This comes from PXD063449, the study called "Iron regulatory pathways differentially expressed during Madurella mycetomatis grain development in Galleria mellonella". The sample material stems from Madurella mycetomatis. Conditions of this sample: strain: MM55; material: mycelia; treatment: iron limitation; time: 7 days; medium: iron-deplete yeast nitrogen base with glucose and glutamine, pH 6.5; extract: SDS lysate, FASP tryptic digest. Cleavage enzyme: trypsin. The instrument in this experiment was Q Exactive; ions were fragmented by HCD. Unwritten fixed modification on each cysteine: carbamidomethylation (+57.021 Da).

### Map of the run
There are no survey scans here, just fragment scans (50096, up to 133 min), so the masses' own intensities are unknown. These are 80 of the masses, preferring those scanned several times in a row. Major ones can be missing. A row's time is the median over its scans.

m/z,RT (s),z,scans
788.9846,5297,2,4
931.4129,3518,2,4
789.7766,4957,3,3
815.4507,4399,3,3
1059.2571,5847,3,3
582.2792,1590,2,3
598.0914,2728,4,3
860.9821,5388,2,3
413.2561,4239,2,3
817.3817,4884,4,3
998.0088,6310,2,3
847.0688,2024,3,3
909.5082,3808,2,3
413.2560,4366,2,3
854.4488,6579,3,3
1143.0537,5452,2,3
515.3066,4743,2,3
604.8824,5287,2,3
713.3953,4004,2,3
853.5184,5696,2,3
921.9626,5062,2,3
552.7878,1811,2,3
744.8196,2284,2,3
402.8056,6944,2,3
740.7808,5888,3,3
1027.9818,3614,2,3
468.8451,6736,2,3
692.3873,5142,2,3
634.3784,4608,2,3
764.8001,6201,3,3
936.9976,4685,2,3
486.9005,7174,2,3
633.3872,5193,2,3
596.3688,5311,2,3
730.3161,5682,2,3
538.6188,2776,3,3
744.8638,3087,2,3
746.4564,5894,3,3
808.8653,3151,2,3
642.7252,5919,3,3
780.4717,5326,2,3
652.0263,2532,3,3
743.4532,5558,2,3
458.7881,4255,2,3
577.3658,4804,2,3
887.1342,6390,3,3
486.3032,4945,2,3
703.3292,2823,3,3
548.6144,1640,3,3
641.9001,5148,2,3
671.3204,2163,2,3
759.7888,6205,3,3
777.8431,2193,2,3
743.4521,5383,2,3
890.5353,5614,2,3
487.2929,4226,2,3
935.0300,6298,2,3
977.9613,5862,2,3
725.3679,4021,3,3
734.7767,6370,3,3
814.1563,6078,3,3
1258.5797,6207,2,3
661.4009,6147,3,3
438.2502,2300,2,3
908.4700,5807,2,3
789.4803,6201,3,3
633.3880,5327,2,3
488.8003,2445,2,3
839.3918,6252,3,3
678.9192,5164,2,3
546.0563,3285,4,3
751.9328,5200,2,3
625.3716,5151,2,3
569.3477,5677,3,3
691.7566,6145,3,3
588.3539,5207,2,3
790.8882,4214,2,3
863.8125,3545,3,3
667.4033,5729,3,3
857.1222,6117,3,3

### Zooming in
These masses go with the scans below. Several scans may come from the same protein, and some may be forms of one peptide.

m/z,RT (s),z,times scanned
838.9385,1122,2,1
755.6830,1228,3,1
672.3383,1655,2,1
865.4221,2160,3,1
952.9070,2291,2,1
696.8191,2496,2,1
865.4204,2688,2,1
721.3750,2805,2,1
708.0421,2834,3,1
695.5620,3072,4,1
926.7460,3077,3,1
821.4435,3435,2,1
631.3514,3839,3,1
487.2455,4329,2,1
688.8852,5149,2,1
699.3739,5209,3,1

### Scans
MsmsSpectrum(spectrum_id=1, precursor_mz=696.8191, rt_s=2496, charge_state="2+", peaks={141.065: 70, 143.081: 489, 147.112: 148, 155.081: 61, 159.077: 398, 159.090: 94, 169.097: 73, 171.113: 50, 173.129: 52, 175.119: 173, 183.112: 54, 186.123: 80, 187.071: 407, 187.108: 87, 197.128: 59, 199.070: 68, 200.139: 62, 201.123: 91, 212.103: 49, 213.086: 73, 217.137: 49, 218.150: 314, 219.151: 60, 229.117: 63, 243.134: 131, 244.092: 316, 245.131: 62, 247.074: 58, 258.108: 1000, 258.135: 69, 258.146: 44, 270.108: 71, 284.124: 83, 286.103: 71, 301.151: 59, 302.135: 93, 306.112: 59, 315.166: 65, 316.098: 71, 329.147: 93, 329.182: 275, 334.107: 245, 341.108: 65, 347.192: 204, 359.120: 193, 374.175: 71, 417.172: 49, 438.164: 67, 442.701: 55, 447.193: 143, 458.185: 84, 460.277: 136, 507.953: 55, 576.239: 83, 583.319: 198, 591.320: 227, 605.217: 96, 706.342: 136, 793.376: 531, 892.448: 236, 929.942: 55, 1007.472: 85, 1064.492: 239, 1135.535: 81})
Potential peptides:
* AADAGDVSDMLEAK 99%
Protein: Uncharacterized protein (MMYC01_202848, A0A175W8W9)
Assigned peaks: 143.08: b2, 147.11: y1, 159.08: int(AD-CO), 169.10: int(VS-H2O), 187.07: int(AD), 187.11: int(VS), 200.14: y2-H2O, 201.12: y2-NH3, 217.14: int(ML-CO), 218.15: y2, 243.13: int(LE), 244.09: int(DAG), 245.13: int(ML), 247.07: int(DM), 258.11: b3, 284.12: int(DVS-H2O), 301.15: a4, 302.14: int(DVS), 316.10: int(SDM-H2O), 329.15: b4, 329.18: y3-H2O, 334.11: int(SDM), 347.19: y3, 359.12: int(DAGD), 374.18: int(MLE), 447.19: int(SDML), 460.28: y4, 591.32: y5, 706.34: y6, 793.38: y7, 892.45: y8, 1007.47: y9, 1064.49: y10, 1135.54: y11

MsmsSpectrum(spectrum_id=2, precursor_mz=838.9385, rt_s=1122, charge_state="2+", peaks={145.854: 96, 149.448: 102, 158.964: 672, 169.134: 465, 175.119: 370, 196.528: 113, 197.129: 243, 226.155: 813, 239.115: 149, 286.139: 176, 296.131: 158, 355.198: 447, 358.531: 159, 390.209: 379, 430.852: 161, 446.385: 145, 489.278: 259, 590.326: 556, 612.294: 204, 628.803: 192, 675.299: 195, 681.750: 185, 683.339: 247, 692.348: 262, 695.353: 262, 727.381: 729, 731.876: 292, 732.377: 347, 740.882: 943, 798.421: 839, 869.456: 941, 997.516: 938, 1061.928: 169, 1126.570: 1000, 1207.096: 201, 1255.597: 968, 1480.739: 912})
Potential peptides: no peptide assigned

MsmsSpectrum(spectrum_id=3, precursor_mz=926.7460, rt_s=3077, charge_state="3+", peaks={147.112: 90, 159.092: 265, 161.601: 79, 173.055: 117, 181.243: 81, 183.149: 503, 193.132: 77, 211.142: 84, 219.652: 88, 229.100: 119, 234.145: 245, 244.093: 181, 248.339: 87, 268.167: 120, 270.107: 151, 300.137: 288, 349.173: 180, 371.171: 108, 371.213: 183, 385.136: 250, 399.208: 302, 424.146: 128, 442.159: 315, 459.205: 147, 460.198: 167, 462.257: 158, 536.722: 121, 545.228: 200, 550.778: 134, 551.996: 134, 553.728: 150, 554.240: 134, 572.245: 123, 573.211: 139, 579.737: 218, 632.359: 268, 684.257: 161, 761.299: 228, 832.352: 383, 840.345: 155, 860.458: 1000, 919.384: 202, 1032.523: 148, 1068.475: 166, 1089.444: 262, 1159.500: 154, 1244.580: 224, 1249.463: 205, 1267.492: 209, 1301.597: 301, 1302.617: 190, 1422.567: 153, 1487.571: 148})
Potential peptides:
* DGAWGHHASSTCPIGPDGDPMAVLDSK 99%
Protein: Oxygen-dependent choline dehydrogenase (MMYC01_203429, A0A175W912)
Assigned peaks: 147.11: y1, 159.09: imm(W), 173.06: b2, 183.15: int(PI-CO), 211.14: int(PI), 229.10: int(PM), 234.15: y2, 244.09: b3, 268.17: int(PIG), 270.11: int(GPD), 300.14: int(PMA), 349.17: y3, 385.14: int(PDGD), 399.21: int(PMAV), 460.20: b9 2+, 462.26: y4, 545.23: b11-H2O 2+, 554.24: b11 2+, 632.36: y6, 761.30: b7, 832.35: b8, 860.46: y8, 919.38: b9, 1032.52: y10, 1089.44: b11-H2O, 1244.58: y12, 1249.46: b12-H2O, 1267.49: b12, 1301.60: y13

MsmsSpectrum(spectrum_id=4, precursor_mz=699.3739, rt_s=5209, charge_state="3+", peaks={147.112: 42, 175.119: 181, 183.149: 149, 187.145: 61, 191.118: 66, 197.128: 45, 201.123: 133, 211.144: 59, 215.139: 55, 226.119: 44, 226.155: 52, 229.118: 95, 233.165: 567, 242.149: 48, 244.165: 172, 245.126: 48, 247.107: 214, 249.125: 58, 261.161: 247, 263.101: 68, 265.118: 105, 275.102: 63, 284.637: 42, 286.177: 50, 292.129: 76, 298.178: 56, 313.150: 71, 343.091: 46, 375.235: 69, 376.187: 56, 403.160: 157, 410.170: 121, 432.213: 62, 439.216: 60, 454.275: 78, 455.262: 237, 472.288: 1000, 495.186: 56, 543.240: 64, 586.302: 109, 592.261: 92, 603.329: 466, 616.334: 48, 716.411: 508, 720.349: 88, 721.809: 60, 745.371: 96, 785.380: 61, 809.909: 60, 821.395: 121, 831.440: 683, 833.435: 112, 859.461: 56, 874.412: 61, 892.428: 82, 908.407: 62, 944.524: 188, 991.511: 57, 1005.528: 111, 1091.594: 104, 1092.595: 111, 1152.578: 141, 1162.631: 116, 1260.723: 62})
Potential peptides:
* LFESDKTLAFLDIMPLSR 99%
Protein: Hit family protein 1 (MMYC01_201344, A0A175WFW2)
Assigned peaks: 175.12: y1, 183.15: int(PL-CO), 187.15: int(TL-CO), 197.13: int(TL-H2O), 201.12: int(LS), 211.14: int(PL), 215.14: int(TL), 229.12: int(LD), 233.17: a2, 245.13: y2-NH3, 261.16: b2, 286.18: int(TLA), 298.18: int(PLS), 375.24: y3, 376.19: int(FLD), 454.28: y4-H2O, 455.26: y4-NH3, 472.29: y4, 586.30: y5-NH3, 592.26: b5, 603.33: y5, 716.41: y6, 720.35: b6, 821.40: b7, 831.44: y7, 944.52: y8, 1005.53: b9, 1091.59: y9, 1092.60: y9 13C, 1162.63: y10

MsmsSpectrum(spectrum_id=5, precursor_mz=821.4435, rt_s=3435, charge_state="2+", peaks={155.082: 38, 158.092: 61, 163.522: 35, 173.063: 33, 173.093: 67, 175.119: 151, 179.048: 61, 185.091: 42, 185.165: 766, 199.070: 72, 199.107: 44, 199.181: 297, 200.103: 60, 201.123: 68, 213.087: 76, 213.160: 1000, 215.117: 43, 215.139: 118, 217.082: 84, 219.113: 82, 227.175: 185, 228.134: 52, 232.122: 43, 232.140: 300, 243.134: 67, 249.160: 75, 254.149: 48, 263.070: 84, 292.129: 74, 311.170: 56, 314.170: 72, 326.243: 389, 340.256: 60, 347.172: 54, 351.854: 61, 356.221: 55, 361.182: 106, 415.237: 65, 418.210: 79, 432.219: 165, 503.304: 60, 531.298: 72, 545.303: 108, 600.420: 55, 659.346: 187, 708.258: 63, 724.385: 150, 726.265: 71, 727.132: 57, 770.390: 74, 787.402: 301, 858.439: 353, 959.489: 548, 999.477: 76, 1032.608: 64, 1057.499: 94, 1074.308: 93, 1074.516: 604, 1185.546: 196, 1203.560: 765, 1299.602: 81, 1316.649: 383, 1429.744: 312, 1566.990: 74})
Potential peptides:
* VILLEDTAQNLAEGR 99%
Protein: RBR-type E3 ubiquitin transferase (MMYC01_201338, A0A175WFH5)
Assigned peaks: 155.08: int(TA-H2O), 158.09: y1-NH3, 173.09: int(TA), 175.12: y1, 185.17: a2, 199.07: int(DT-H2O), 199.18: int(IL-CO), 200.10: int(AQ), 213.16: b2, 215.14: int(LE-CO), 217.08: int(DT), 227.18: int(IL), 228.13: int(NL), 232.14: y2, 243.13: int(LE), 314.17: int(LAE), 326.24: b3, 361.18: y3, 432.22: y4, 545.30: y5, 659.35: y6, 787.40: y7, 858.44: y8, 959.49: y9, 1057.50: y10-NH3, 1074.52: y10, 1185.55: y11-H2O, 1203.56: y11, 1316.65: y12

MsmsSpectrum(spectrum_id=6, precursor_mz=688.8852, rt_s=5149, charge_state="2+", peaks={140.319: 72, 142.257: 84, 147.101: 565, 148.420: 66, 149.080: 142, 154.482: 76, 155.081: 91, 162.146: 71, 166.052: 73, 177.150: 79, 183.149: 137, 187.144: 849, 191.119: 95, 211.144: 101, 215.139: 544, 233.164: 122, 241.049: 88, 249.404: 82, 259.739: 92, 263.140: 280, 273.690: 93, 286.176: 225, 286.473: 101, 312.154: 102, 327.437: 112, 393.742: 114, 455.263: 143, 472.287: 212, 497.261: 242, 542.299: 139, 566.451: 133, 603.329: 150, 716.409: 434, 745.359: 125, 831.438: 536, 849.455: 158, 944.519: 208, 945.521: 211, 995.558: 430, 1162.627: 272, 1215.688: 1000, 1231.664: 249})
Against scan 4, the neutral mass is about 719.34 Da lighter. Shared peaks include that scan's y4, y5, y6, y7, y8 and y10. Moved by the same mass: scan 4's b9 to 286.18 (b3 here).
Potential peptides:
* TLAFLDIMPLSR 99%
Protein: Hit family protein 1 (MMYC01_201344, A0A175WFW2)
Assigned peaks: 187.14: a2, 215.14: b2, 286.18: b3, 455.26: y4-NH3, 472.29: y4, 603.33: y5, 716.41: y6, 831.44: y7, 944.52: y8, 945.52: y8 13C, 1162.63: y10

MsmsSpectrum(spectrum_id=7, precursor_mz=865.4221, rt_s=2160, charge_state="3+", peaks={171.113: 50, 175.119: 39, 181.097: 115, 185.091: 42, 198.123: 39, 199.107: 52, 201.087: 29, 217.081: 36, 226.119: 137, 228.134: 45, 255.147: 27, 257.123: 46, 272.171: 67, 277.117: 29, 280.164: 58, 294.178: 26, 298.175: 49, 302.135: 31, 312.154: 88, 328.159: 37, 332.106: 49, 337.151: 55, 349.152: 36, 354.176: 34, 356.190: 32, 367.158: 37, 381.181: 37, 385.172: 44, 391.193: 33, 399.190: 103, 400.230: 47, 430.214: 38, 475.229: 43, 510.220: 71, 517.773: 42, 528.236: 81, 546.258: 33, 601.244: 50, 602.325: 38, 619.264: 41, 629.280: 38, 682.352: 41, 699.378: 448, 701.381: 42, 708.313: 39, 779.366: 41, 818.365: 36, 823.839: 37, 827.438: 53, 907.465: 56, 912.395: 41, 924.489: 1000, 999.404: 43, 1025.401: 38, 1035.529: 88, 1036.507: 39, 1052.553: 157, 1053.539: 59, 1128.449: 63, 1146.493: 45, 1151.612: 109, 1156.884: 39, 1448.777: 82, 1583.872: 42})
Potential peptides:
* EATTESPVDSEPTVVQPQPTTQPR 99%
Protein: Uncharacterized protein (MMYC01_202848, A0A175W8W9)
Assigned peaks: 171.11: int(PT-CO), 175.12: y1, 181.10: int(PT-H2O), 185.09: int(SP), 198.12: int(QP-CO), 199.11: int(PT), 201.09: b2, 217.08: int(ES), 226.12: int(QP), 228.13: int(VQ), 255.15: y2-NH3, 272.17: y2, 280.16: int(PTV-H2O), 298.18: int(PTV), 302.14: b3, 312.15: int(PVD), 332.11: int(DSE), 354.18: int(QPQ), 385.17: b4-H2O, 399.19: int(SPVD), 400.23: y3, 517.77: y9-H2O 2+, 601.24: b6-H2O, 602.33: y5, 619.26: b6, 682.35: y6-NH3, 699.38: y6, 827.44: y7, 907.47: y8-NH3, 912.40: b9-H2O, 924.49: y8, 1035.53: y9-NH3, 1052.55: y9, 1146.49: b11, 1151.61: y10, 1448.78: y13

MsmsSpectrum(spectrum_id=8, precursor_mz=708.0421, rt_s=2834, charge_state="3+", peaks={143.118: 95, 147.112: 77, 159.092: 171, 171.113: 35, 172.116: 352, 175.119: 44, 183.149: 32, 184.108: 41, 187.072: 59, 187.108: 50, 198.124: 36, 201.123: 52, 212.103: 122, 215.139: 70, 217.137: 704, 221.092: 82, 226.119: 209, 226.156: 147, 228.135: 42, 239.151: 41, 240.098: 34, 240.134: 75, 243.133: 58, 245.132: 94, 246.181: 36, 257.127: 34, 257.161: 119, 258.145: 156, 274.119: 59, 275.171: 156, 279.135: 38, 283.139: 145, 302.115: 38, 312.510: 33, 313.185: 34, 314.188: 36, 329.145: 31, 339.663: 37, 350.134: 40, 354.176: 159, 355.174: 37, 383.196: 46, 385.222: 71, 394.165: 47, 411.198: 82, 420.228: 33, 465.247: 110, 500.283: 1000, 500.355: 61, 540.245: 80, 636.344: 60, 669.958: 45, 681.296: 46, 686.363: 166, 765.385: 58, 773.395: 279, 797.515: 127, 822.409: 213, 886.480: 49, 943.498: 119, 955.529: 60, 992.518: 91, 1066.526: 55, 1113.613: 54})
Potential peptides:
* MIPKPNAQEGLGISWPQQK 99%
Protein: Hit family protein 1 (MMYC01_201344, A0A175WFW2)
Assigned peaks: 143.12: int(GL-CO), 147.11: y1, 159.09: imm(W), 171.11: int(GL), 184.11: int(PN-CO), 187.07: int(EG), 198.12: int(PQ-CO), 201.12: int(IS), 212.10: int(PN), 217.14: a2, 226.12: int(PQ), 226.16: int(PK), 228.14: int(GLG), 245.13: b2, 257.13: int(QQ), 257.16: y2-H2O, 258.15: y2-NH3, 274.12: int(SW), 275.17: y2, 283.14: int(PNA), 314.19: a3, 329.15: int(AQE), 354.18: int(PQQ), 385.22: y3-H2O, 411.20: int(PNAQ), 500.28: y4, 540.25: int(PNAQE), 636.34: int(PKPNAQ), 686.36: y5, 773.40: y6, 886.48: y7, 943.50: y8, 1066.53: b10, 1113.61: y10

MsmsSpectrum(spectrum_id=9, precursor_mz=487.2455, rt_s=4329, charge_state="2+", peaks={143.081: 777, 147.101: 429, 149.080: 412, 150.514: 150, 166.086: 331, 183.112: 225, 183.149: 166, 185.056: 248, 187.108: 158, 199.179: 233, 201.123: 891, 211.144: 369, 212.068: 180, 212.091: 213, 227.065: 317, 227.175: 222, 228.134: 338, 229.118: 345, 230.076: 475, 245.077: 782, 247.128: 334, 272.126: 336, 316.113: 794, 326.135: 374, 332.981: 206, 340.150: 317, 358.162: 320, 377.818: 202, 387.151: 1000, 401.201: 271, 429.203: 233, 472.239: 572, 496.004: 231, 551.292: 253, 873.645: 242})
Potential peptides:
* AAEDILNDL 98%
Protein: Oxygen-dependent choline dehydrogenase (MMYC01_203429, A0A175W912)
Assigned peaks: 143.08: b2, 229.12: y2-H2O, 247.13: y2, 272.13: b3, 316.11: int(AED), 340.15: int(EDI-H2O), 358.16: int(EDI), 387.15: b4

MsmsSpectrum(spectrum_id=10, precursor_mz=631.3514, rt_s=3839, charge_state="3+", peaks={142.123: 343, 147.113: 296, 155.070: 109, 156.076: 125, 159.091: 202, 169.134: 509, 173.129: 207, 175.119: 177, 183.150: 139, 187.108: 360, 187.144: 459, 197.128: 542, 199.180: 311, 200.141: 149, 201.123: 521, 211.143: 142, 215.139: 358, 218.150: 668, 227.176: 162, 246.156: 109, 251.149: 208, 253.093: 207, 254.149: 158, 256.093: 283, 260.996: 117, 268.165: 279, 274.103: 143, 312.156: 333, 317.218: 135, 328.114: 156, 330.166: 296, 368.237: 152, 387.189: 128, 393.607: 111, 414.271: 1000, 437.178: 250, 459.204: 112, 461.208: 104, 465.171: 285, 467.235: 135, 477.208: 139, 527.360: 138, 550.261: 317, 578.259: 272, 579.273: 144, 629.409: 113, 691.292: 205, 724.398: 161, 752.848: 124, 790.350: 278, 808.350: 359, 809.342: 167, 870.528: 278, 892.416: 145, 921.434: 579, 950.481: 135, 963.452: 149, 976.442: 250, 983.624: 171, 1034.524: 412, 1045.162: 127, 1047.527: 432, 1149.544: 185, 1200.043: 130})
Potential peptides:
* LTDIPDDHLTELLPVAK via the M+2 peak 90%
Protein: Hit family protein 1 (MMYC01_201344, A0A175WFW2)
Assigned peaks: 147.11: y1, 187.14: a2, 197.13: b2-H2O, 200.14: y2-H2O, 201.12: y2-NH3, 215.14: b2, 218.15: y2, 268.17: int(PVA), 312.16: b3-H2O, 317.22: y3, 328.11: int(PDD), 330.17: b3, 414.27: y4, 465.17: int(PDDH), 527.36: y5, 578.26: int(PDDHL), 724.40: y13 2+, 870.53: y8

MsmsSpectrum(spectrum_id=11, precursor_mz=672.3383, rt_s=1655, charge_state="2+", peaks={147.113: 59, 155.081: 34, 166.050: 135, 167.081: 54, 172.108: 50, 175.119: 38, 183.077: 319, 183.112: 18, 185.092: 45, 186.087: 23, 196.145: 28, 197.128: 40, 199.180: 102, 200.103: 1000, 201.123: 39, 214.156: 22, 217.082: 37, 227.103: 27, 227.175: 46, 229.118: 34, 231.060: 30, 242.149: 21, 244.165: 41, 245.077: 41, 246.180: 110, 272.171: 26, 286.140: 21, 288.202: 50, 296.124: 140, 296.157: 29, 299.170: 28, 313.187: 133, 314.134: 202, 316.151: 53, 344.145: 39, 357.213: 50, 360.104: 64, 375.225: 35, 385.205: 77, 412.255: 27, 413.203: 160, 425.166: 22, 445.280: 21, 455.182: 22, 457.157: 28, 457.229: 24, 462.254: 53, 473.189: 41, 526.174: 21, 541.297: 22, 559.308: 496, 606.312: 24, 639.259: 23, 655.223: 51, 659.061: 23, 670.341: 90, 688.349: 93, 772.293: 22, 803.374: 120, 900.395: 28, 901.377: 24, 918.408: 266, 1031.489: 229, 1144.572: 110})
Potential peptides:
* AQIIDDEPSEVK 99%
Protein: Uncharacterized protein (MMYC01_202848, A0A175W8W9)
Assigned peaks: 147.11: y1, 167.08: int(PS-H2O), 172.11: a2, 183.08: b2-NH3, 185.09: int(PS), 199.18: int(II-CO), 200.10: b2, 201.12: int(ID-CO), 214.16: int(QI-CO), 217.08: int(SE), 227.10: int(EP), 227.18: int(II), 229.12: int(ID), 231.06: int(DD), 242.15: int(QI), 245.08: int(DE), 246.18: y2, 296.12: int(EPS-H2O), 296.16: b3-NH3, 313.19: b3, 314.13: int(EPS), 316.15: int(SEV), 344.15: int(IDD), 357.21: y3-H2O, 360.10: int(DDE), 375.23: y3, 413.20: int(PSEV), 457.16: int(DDEP), 457.23: int(IIDD), 462.25: y4, 473.19: int(IDDE), 541.30: b5, 559.31: y5, 670.34: y6-H2O, 688.35: y6, 803.37: y7, 900.40: y8-H2O, 901.38: y8-NH3, 918.41: y8, 1031.49: y9, 1144.57: y10

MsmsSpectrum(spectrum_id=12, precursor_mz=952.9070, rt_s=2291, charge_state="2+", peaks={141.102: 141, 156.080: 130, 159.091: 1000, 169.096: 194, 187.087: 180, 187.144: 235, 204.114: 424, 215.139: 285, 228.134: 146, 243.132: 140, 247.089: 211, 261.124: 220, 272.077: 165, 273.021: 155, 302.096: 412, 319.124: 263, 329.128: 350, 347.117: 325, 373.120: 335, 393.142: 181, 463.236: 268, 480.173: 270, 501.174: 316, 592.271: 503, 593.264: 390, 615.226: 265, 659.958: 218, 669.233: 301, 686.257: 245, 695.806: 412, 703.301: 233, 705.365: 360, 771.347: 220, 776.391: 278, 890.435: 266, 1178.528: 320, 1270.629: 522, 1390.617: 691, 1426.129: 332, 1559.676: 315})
Potential peptides:
* WCPAPDCQNAIECGVK 99%
Protein: RBR-type E3 ubiquitin transferase (MMYC01_201338, A0A175WFH5)
Assigned peaks: 141.10: int(PA-CO), 159.09: imm(W), 169.10: int(PA), 215.14: int(IE-CO), 243.13: int(IE), 319.12: a2, 329.13: int(CPA), 347.12: b2, 373.12: int(PDC), 463.24: y4, 501.17: int(PDCQ), 592.27: y5, 686.26: int(PDCQNA), 695.81: y12 2+, 705.37: y6, 771.35: y14-NH3 2+, 776.39: y7, 890.44: y8, 1178.53: y10, 1390.62: y12

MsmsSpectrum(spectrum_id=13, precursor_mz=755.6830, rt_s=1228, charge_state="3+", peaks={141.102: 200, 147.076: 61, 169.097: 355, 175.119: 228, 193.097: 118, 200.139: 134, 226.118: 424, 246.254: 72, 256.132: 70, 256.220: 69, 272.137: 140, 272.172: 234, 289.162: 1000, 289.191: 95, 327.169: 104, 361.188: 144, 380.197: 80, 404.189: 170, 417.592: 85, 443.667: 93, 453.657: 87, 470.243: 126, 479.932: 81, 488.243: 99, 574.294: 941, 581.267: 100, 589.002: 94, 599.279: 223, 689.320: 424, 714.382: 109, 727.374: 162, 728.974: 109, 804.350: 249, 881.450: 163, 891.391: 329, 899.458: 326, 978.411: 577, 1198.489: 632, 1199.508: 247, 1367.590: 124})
Potential peptides:
* ATKPQTSGQPAGYSSDDGIDNR 99%
Protein: Uncharacterized protein (MMYC01_202848, A0A175W8W9)
Assigned peaks: 141.10: int(PA-CO), 169.10: int(PA), 175.12: y1, 226.12: int(PQ), 272.14: y2-NH3, 289.16: y2, 327.17: int(PQT), 404.19: y3, 574.29: y5, 599.28: int(PQTSGQ), 689.32: y6, 714.38: b7, 804.35: y7, 881.45: b9-H2O, 899.46: b9, 978.41: y9, 1198.49: y11

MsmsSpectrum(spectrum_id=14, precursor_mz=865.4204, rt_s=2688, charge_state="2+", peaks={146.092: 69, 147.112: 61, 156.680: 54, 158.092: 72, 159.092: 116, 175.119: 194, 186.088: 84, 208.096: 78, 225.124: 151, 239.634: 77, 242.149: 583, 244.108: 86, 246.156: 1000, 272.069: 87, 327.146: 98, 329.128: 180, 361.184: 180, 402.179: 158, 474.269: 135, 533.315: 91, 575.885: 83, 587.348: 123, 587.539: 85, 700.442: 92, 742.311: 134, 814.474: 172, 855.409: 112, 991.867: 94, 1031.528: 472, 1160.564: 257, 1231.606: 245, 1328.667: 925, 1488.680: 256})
Potential peptides:
* IQCPAEGCNLIIDAR 99%
Protein: RBR-type E3 ubiquitin transferase (MMYC01_201338, A0A175WFH5)
Assigned peaks: 158.09: y1-NH3, 175.12: y1, 225.12: b2-NH3, 242.15: b2, 246.16: y2, 329.13: int(CPA), 361.18: y3, 402.18: b3, 474.27: y4, 587.35: y5, 700.44: y6, 814.47: y7, 1031.53: y9, 1160.56: y10, 1231.61: y11, 1328.67: y12, 1488.68: y13

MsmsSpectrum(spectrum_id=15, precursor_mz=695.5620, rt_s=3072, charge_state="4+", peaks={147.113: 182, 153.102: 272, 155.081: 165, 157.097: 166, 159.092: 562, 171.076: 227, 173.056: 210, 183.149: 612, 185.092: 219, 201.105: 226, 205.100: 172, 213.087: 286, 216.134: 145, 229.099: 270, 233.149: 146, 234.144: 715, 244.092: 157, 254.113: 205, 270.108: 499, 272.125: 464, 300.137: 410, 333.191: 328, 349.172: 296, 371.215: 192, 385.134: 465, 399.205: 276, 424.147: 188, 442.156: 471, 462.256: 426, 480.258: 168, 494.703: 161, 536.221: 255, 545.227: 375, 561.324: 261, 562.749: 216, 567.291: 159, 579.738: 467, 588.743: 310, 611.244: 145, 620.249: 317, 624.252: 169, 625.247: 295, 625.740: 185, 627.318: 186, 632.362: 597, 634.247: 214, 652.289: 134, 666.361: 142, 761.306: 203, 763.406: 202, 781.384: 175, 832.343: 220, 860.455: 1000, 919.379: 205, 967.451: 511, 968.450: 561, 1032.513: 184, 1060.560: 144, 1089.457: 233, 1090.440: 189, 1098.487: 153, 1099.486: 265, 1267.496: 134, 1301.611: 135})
Potential peptides:
* DGAWGHHASSTCPIGPDGDPMAVLDSK via the M+1 peak 99%
Protein: Oxygen-dependent choline dehydrogenase (MMYC01_203429, A0A175W912)
Assigned peaks: 147.11: y1, 159.09: imm(W), 173.06: b2, 216.13: y2-H2O, 234.14: y2, 244.09: b3, 270.11: int(GPD), 300.14: int(PMA), 349.17: y3, 385.13: int(PDGD), 399.21: int(PMAV), 462.26: y4, 494.70: b10-H2O 2+, 545.23: b11-H2O 2+, 561.32: y5, 624.25: b6, 625.25: b12-H2O 2+, 627.32: int(PMAVLD), 632.36: y6, 634.25: b12 2+, 761.31: b7, 763.41: y7, 832.34: b8, 860.46: y8, 919.38: b9, 1032.51: y10, 1089.46: b11-H2O, 1267.50: b12, 1301.61: y13

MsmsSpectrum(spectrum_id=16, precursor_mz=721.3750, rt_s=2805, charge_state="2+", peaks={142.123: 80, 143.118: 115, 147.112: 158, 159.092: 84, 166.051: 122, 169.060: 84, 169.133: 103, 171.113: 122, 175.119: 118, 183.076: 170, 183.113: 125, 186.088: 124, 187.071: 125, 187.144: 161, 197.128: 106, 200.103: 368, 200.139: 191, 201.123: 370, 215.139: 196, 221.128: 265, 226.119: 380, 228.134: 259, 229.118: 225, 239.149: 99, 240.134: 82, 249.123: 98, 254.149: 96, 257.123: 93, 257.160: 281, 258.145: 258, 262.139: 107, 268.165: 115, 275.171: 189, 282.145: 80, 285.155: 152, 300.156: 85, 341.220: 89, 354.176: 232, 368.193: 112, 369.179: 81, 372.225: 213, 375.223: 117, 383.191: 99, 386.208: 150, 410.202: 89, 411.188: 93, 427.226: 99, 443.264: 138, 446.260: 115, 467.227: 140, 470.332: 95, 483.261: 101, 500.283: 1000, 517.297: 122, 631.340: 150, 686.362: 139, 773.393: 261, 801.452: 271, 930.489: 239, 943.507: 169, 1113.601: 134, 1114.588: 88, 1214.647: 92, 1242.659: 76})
Against scan 8, the neutral mass is about 680.37 Da lighter. Recurring here: that scan's y1, y2, y4, y5, y6, y8 and y10.
Potential peptides:
* AQEGLGISWPQQK 99%
Protein: Hit family protein 1 (MMYC01_201344, A0A175WFW2)
Assigned peaks: 147.11: y1, 159.09: imm(W), 183.08: b2-NH3, 200.10: b2, 228.13: int(GLG), 257.16: y2-H2O, 258.15: y2-NH3, 275.17: y2, 282.15: int(EGL-H2O), 300.16: int(EGL), 341.22: int(GLGI), 354.18: int(PQQ), 386.21: y3-NH3, 500.28: y4, 686.36: y5, 773.39: y6, 943.51: y8, 1113.60: y10

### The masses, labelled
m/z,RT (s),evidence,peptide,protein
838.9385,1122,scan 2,unlabelled,-
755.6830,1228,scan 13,ATKPQTSGQPAGYSSDDGIDNR,Uncharacterized protein (A0A175W8W9)
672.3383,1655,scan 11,AQIIDDEPSEVK,Uncharacterized protein (A0A175W8W9)
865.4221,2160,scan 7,EATTESPVDSEPTVVQPQPTTQPR,Uncharacterized protein (A0A175W8W9)
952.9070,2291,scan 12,WCPAPDCQNAIECGVK,RBR-type E3 ubiquitin transferase (A0A175WFH5)
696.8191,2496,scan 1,AADAGDVSDMLEAK,Uncharacterized protein (A0A175W8W9)
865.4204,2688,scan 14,IQCPAEGCNLIIDAR,RBR-type E3 ubiquitin transferase (A0A175WFH5)
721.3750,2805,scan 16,AQEGLGISWPQQK,Hit family protein 1 (A0A175WFW2)
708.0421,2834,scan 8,MIPKPNAQEGLGISWPQQK,Hit family protein 1 (A0A175WFW2)
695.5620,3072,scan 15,DGAWGHHASSTCPIGPDGDPMAVLDSK via the M+1 peak,Oxygen-dependent choline dehydrogenase (A0A175W912)
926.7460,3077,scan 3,DGAWGHHASSTCPIGPDGDPMAVLDSK,Oxygen-dependent choline dehydrogenase (A0A175W912)
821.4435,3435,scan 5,VILLEDTAQNLAEGR,RBR-type E3 ubiquitin transferase (A0A175WFH5)
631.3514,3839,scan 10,LTDIPDDHLTELLPVAK via the M+2 peak,Hit family protein 1 (A0A175WFW2)
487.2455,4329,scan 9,AAEDILNDL,Oxygen-dependent choline dehydrogenase (A0A175W912)
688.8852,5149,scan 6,TLAFLDIMPLSR,Hit family protein 1 (A0A175WFW2)
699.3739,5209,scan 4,LFESDKTLAFLDIMPLSR,Hit family protein 1 (A0A175WFW2)

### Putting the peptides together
- Scans 1, 7, 11 and 13: 4 peptides of Uncharacterized protein (MMYC01_202848, A0A175W8W9). These scans cover residues 82-103, 137-148, 174-187 and 362-385 of its 421 residues.
- Scans 3, 9 and 15: 2 peptides of Oxygen-dependent choline dehydrogenase (MMYC01_203429, A0A175W912). These scans cover residues 591-617 and 653-661 of its 661 residues.
- Scans 4, 6, 8, 10 and 16: 5 peptides of Hit family protein 1 (MMYC01_201344, A0A175WFW2). These scans cover residues 26-43, 57-73 and 105-123 of its 140 residues.
- Scans 5, 12 and 14: 3 peptides of RBR-type E3 ubiquitin transferase (MMYC01_201338, A0A175WFH5). These scans cover residues 183-197, 228-243 and 495-509 of its 529 residues.